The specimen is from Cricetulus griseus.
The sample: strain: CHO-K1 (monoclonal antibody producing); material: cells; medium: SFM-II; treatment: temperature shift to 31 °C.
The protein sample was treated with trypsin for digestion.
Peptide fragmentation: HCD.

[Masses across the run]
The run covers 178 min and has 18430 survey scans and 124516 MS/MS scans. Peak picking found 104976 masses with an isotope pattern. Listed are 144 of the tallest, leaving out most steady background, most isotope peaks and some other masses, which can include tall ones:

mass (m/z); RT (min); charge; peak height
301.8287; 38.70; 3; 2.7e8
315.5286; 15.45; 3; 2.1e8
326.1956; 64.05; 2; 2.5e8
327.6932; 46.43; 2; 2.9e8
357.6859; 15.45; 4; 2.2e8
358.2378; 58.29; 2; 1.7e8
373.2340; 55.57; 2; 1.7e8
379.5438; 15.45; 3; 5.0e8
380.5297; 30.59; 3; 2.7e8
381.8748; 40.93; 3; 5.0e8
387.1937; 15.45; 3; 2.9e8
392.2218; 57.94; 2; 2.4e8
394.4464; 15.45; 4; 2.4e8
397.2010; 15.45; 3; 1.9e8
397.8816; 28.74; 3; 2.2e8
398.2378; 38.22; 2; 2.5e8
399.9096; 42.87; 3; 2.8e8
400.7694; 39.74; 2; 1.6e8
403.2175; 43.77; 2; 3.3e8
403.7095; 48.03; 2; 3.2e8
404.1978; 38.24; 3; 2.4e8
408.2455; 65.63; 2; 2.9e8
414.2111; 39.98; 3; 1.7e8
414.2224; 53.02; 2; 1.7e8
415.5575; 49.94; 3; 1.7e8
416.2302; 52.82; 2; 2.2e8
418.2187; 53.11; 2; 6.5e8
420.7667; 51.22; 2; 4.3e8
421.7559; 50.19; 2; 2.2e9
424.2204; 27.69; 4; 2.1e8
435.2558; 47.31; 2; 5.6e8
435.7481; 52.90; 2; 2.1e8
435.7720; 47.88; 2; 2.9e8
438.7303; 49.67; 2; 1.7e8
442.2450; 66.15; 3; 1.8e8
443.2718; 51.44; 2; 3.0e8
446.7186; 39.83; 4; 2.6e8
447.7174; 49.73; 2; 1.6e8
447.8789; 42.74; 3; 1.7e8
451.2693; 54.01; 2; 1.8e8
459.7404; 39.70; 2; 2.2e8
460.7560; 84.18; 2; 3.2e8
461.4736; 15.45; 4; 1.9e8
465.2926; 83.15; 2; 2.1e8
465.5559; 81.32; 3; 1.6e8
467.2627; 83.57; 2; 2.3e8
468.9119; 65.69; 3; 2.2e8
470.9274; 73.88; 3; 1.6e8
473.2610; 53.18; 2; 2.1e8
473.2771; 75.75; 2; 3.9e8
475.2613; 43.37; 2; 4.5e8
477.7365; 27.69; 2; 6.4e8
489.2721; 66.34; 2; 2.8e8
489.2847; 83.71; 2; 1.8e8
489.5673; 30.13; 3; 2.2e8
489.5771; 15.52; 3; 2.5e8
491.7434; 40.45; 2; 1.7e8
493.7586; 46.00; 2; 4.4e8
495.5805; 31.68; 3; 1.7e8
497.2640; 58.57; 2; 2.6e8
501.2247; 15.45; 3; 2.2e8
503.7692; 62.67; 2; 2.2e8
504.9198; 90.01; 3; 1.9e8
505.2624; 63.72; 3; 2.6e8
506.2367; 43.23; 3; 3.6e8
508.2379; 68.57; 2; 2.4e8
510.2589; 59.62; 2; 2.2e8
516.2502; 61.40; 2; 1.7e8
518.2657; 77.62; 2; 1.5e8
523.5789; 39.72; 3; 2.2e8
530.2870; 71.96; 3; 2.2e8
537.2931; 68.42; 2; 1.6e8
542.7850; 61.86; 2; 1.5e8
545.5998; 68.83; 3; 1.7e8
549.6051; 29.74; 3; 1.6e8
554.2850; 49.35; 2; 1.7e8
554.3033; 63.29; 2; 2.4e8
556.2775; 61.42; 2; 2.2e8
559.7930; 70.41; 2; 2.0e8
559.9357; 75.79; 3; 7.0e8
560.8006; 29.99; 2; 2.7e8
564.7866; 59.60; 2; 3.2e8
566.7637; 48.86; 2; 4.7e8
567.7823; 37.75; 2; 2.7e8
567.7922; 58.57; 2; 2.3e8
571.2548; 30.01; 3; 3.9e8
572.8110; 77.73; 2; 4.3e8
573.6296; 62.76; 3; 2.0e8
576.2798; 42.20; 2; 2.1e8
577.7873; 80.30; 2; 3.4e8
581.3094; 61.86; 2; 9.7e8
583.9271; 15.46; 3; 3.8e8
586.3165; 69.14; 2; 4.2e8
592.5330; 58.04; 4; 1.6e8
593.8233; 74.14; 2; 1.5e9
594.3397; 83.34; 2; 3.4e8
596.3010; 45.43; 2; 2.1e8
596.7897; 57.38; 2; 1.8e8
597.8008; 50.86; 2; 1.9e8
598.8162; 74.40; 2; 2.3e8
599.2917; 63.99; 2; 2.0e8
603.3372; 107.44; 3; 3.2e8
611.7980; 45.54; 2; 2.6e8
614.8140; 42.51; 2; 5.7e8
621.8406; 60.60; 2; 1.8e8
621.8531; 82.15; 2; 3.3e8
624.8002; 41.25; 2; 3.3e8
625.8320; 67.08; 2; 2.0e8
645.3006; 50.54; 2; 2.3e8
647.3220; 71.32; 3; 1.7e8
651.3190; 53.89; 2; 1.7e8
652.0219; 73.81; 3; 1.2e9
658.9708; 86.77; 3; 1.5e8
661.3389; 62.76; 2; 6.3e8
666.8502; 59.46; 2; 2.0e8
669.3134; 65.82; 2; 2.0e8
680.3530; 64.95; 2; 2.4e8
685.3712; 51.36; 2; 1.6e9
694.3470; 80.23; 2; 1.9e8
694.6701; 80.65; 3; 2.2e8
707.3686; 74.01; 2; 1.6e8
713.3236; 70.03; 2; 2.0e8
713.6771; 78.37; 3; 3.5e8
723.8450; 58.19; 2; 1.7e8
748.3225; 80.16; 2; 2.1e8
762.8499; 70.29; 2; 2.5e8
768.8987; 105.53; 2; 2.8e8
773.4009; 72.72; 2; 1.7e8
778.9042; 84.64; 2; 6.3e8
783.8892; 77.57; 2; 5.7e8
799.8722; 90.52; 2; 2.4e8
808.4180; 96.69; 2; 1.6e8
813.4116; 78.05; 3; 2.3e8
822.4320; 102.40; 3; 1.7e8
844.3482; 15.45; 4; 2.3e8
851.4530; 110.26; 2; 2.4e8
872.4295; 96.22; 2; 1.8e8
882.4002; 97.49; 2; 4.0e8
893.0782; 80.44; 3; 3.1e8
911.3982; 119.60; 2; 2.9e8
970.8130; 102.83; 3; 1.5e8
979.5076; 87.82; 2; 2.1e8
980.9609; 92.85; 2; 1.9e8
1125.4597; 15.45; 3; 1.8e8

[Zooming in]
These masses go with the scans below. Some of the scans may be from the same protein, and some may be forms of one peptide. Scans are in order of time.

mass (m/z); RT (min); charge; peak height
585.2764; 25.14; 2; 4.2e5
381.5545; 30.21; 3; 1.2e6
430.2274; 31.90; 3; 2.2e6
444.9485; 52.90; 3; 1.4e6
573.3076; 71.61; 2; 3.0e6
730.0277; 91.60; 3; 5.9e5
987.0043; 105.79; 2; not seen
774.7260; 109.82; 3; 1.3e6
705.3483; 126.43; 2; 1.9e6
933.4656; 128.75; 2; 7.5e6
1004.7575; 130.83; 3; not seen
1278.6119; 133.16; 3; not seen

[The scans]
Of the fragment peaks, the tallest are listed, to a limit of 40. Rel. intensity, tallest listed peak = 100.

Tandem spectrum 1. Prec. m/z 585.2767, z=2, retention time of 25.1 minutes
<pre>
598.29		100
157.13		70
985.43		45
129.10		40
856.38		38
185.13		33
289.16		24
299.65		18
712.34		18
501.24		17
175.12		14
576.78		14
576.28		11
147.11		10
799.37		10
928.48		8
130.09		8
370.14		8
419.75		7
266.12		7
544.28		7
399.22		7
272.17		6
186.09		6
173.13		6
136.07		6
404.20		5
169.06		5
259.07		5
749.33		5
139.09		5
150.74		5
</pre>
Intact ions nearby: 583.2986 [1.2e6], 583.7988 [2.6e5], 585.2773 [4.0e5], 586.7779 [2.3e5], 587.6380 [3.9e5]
Assigned peaks:
y(5)+	598.29
a(2)+	157.13
y(9)+	985.43
y(8)+	856.38
b(2)+	185.13
y(2)+	289.16
y(5)++	299.65
y(6)+	712.34
y(4)+	501.24
y(1)+	175.12
precursor-NH3++	576.78
precursor-H2O++	576.28
y(7)+	799.37
y(3)+	404.20
Suggested sequence: AIEGSNPPDNR - 0.99

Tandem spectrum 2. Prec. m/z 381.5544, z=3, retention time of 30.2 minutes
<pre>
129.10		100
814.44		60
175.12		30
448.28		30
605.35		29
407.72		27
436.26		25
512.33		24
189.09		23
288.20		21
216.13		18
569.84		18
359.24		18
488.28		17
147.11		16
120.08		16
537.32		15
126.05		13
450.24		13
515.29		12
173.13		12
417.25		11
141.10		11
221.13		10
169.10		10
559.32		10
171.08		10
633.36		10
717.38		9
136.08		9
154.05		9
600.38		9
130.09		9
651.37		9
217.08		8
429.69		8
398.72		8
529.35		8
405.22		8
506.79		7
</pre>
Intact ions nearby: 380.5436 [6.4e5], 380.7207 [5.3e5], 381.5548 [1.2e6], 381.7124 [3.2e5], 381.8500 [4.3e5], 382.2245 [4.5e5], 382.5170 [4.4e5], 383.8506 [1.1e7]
Assigned peaks:
y(8)+	814.44
y(1)+	175.12
y(8)++	407.72
y(2)+	288.20
y(4)+	488.28
y(10)++	515.29
a(2)+	173.13
y(3)+	417.25
y(5)+	559.32
y(7)+	717.38
y(8)-H2O++	398.72
Suggested sequence: LSKPGTAAELR - 0.99

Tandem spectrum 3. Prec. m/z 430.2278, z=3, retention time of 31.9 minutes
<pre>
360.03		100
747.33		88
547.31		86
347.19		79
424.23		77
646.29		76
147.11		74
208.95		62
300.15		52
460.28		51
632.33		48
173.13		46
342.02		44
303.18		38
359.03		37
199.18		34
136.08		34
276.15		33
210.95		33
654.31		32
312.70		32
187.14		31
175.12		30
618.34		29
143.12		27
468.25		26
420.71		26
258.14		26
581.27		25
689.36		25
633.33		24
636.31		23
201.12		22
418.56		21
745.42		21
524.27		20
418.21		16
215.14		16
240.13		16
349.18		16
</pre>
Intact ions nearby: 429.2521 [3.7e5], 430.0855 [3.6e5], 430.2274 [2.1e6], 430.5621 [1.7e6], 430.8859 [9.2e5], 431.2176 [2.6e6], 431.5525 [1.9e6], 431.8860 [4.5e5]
Assigned peaks:
y(5)+	547.31
y(3)+	347.19
precursor-H2O+++	424.23
y(1)+	147.11
y(4)+	460.28
y(2)+	276.15
b(6)-NH3+	654.31
y(6)+	618.34
b(4)-NH3+	468.25
y(2)-H2O+	258.14
y(10)++	524.27
Suggested sequence: QLKDEGASLAEK - 0.99

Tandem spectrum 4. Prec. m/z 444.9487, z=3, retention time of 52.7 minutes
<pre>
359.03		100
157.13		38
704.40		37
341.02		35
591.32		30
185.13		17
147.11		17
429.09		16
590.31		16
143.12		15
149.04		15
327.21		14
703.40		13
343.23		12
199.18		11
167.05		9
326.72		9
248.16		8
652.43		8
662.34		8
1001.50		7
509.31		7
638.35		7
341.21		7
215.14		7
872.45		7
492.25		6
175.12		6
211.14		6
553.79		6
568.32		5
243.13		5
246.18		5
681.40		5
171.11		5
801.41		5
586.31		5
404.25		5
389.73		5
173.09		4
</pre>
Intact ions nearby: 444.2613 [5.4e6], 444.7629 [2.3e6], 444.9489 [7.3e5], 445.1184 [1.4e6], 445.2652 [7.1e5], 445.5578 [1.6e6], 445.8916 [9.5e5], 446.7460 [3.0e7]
Assigned peaks:
y(1)+	147.11
y(3)+	343.23
y(6)++	326.72
y(6)+	652.43
b(6)++	341.21
b(5)+	568.32
y(2)+	246.18
b(6)+	681.40
b(7)++	389.73
Suggested sequence: RKGPELPLVPVK - 0.90
Probable second peptide in the scan: YGIEAYEAYKK (3+, m/z 445.56): y(4)+ 509.31, y(5)+ 638.35, y(6)+ 801.41, y(7)+ 872.45, y(8)+ 1001.50

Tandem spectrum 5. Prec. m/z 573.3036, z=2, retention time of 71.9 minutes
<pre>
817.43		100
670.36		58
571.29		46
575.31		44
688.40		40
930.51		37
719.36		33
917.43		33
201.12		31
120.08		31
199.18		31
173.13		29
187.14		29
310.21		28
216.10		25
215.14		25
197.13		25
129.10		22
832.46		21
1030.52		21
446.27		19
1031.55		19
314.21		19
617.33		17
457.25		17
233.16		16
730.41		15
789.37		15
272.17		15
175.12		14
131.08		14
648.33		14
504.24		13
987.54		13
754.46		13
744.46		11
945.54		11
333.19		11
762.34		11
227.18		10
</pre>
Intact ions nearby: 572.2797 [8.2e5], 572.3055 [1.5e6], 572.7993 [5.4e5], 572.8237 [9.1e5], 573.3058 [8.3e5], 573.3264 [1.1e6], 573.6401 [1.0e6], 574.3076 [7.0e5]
Assigned peaks:
y(7)+	817.43
y(8)+	930.51
b(3)+	216.10
internal-LSL	314.21
y(5)+	617.33
y(8)-NH3++	457.25
y(6)+	730.41
y(1)+	175.12
a(2)+	131.08
y(4)+	504.24
y(9)+	987.54
Suggested sequence: SAGLSLLAEER - 0.90
Probable second peptide in the scan: SRVESTEQLIEIASR (3+, m/z 573.31): y(3)+ 333.19, y(4)+ 446.27, y(5)+ 575.31, y(6)+ 688.40, b(7)+ 789.37, b(8)+ 917.43

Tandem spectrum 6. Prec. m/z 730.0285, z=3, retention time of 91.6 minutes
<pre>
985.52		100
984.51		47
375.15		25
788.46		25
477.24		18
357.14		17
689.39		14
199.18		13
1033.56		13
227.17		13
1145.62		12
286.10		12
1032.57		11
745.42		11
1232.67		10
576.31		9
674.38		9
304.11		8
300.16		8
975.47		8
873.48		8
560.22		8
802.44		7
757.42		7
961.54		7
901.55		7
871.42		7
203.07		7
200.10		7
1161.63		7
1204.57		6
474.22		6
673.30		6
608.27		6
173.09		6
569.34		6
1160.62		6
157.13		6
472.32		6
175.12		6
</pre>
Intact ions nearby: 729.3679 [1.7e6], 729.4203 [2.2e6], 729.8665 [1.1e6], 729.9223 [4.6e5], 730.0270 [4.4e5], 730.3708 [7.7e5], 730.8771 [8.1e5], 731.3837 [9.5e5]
Assigned peaks:
b(9)+	984.51
y(6)+	674.38
internal-DLA	300.16
y(8)+	873.48
y(7)+	802.44
b(8)+	871.42
y(11)+	1204.57
y(5)-H2O+	569.34
a(2)+	157.13
y(4)+	472.32
y(1)+	175.12
Suggested sequence: IAQNESDLISDEAQSDLALR - 0.90
Probable second peptide in the scan: SDIDEIVLVGGSTR (2+, m/z 730.88): b(2)+ 203.07, y(5)+ 477.24, b(5)+ 560.22, y(6)+ 576.31, b(6)+ 673.30, y(8)+ 788.46, y(9)+ 901.55, y(11)+ 1145.62

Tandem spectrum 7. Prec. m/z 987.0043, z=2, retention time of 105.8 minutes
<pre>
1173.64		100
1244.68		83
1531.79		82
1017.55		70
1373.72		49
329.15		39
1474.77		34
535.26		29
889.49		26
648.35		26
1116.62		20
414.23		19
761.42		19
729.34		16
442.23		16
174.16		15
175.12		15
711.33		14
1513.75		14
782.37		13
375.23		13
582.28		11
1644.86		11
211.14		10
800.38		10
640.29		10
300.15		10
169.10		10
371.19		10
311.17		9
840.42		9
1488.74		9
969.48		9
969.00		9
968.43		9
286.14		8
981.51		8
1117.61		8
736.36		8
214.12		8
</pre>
Assigned peaks:
y(10)+	1173.64
y(11)+	1244.68
y(14)+	1531.79
y(8)+	1017.55
y(12)+	1373.72
b(4)+	329.15
y(13)+	1474.77
y(4)+	535.26
y(7)+	889.49
y(5)+	648.35
y(9)+	1116.62
a(5)+	414.23
b(8)+	729.34
b(5)+	442.23
y(1)+	175.12
b(8)-H2O+	711.33
b(9)-H2O+	782.37
y(3)+	375.23
b(7)-H2O+	582.28
y(15)+	1644.86
b(9)+	800.38
internal-ADL	300.15
internal-AADL	371.19
internal-DLG	286.14
b(3)+	214.12
Suggested sequence: AAADLGTEAGVQQLLC(+57.02)TVR - 0.99

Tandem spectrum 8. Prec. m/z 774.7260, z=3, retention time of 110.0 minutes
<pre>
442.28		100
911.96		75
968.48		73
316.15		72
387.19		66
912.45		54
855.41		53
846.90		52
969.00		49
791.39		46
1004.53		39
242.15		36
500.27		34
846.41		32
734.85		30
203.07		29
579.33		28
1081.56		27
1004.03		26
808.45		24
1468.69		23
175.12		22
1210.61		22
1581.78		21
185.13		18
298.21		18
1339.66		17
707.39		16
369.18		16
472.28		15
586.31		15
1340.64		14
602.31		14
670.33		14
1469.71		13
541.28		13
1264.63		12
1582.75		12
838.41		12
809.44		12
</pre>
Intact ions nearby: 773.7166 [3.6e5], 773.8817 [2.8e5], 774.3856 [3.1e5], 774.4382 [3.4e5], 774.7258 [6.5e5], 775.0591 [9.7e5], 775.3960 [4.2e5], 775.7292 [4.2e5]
Assigned peaks:
y(4)+	442.28
y(15)++	911.96
y(8)+	968.48
b(3)+	316.15
b(4)+	387.19
y(14)++	855.41
y(14)-NH3++	846.90
y(13)++	791.39
y(17)++ isotope	1004.53
internal-LQ	242.15
b(5)+	500.27
y(14)-H2O++	846.41
y(12)++	734.85
b(2)+	203.07
y(5)+	579.33
y(9)+	1081.56
y(17)++	1004.03
y(7)+	808.45
y(12)+	1468.69
y(1)+	175.12
y(10)+	1210.61
y(13)+	1581.78
internal-LA	185.13
internal-LAL	298.21
y(11)+	1339.66
y(6)+	707.39
b(4)-H2O+	369.18
a(5)+	472.28
y(11)++	670.33
y(9)++	541.28
Suggested sequence: SDLALLQLEEELC(+57.02)TQHPGLR - 0.99

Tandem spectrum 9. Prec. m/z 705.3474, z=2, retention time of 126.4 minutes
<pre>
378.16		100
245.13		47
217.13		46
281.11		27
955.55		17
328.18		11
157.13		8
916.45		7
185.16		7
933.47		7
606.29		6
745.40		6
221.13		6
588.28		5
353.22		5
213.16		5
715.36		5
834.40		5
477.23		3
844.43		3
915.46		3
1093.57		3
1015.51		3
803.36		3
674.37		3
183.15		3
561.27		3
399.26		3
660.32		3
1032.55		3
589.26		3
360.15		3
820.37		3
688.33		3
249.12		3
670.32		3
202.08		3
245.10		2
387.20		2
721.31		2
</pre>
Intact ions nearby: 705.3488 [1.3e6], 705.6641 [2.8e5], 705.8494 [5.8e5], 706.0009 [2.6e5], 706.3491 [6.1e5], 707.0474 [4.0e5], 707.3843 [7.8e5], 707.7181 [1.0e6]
Assigned peaks:
y(3)+	378.16
internal-PF	245.13
internal-PF-CO	217.13
y(2)+	281.11
b(3)+	328.18
b(9)-NH3+	916.45
a(2)+	185.16
b(9)+	933.47
b(2)+	213.16
b(7)+	715.36
y(4)+	477.23
b(8)-H2O+	844.43
b(9)-H2O+	915.46
b(10)-NH3+	1015.51
b(10)+	1032.55
y(3)-H2O+	360.15
internal-SN	202.08
Suggested sequence: VLDVSNSFAVPFD - 0.99

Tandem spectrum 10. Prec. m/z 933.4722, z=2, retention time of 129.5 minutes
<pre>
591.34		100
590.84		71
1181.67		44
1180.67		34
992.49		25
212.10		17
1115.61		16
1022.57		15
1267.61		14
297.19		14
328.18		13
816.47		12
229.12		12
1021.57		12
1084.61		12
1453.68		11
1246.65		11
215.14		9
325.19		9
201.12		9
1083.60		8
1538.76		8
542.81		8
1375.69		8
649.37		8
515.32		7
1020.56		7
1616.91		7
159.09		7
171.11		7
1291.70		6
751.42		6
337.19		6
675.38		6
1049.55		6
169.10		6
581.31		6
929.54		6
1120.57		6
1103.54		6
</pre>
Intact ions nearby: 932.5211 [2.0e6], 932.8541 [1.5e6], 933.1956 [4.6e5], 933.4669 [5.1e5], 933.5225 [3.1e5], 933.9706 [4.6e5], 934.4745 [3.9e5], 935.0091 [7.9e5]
Assigned peaks:
y(11)+	1115.61
b(3)+	328.18
y(8)+	816.47
b(2)+	229.12
y(12)+	1246.65
a(2)+	201.12
y(14)+	1538.76
y(13)+	1375.69
y(5)+	515.32
y(9)+	929.54
Suggested sequence: DIVYEMGELGMLGPTIK - 0.99

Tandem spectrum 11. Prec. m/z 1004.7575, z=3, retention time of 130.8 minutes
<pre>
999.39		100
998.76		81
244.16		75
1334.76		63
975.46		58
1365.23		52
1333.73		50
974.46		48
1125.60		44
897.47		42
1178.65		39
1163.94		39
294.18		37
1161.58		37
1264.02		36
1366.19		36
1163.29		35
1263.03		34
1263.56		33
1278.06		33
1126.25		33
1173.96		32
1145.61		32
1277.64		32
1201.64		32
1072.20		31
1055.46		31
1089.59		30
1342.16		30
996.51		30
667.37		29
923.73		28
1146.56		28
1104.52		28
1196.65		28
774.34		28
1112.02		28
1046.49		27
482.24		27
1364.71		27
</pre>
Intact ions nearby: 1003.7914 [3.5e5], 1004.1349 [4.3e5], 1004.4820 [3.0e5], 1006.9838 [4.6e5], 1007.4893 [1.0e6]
Assigned peaks:
precursor-H2O+++	998.76
y(2)+	294.18
y(20)++	1263.03
y(12)++	774.34
y(4)+	482.24
Suggested sequence: EDDKDDSVWFLDHDYLENMYGMFK - 0.55 / something else - 0.45

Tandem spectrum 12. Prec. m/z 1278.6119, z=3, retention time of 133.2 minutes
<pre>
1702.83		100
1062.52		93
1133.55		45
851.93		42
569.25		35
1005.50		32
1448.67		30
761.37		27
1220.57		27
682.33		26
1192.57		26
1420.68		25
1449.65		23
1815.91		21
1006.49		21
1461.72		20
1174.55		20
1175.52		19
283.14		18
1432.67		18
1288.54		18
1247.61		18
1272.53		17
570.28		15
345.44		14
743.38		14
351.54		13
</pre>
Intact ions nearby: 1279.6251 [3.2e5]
Assigned peaks:
y(17)+	1702.83
y(10)+	1062.52
y(11)+	1133.55
y(17)++	851.93
internal-PEENV	569.25
y(9)+	1005.50
b(14)+	1448.67
y(7)+	761.37
b(12)+	1220.57
y(23)++	1192.57
y(14)+	1420.68
y(18)+	1815.91
y(20)-NH3++	1006.49
y(28)-H2O++	1461.72
internal-PNA	283.14
b(8)-H2O+	743.38
Suggested sequence: ASSTGMIIMDNVEVPEENVLPNASSLAGPFGC(+57.02)LNAAR isolated at M+2 - 0.85 / something else - 0.15

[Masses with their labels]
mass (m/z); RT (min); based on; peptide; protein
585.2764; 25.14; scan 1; AIEGSNPPDNR; Mtmr6
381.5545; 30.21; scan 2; LSKPGTAAELR; Dock11
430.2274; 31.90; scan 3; QLKDEGASLAEK; Ttc33
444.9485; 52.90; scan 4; RKGPELPLVPVK; Snrnp40
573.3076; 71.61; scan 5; SAGLSLLAEER; Ntmt1
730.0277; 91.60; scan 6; IAQNESDLISDEAQSDLALR; Myo6
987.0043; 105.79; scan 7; AAADLGTEAGVQQLLC(+57.02)TVR; Spr
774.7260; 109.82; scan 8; SDLALLQLEEELC(+57.02)TQHPGLR; Spr
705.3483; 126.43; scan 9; VLDVSNSFAVPFD; Psmd7
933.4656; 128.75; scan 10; DIVYEMGELGMLGPTIK; Glutaryl-CoA dehydrogenase, mitochondrial (A0A8C2M4Z8)
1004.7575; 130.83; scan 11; EDDKDDSVWFLDHDYLENMYGMFK (uncertain); Psmd7, if the peptide is right
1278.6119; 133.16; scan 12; ASSTGMIIMDNVEVPEENVLPNASSLAGPFGC(+57.02)LNAAR isolated at M+2; Glutaryl-CoA dehydrogenase, mitochondrial (A0A8C2M4Z8)

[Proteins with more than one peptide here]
- Scans 7 and 8: 2 peptides of Sepiapterin reductase (Spr, A0A8C2LYB3). These scans cover residues 44-63 and 67-85 of its 265 residues.
- Scans 10 and 12: 2 peptides of Glutaryl-CoA dehydrogenase, mitochondrial (A0A8C2M4Z8). These scans cover residues 92-108 and 255-291 of its 435 residues.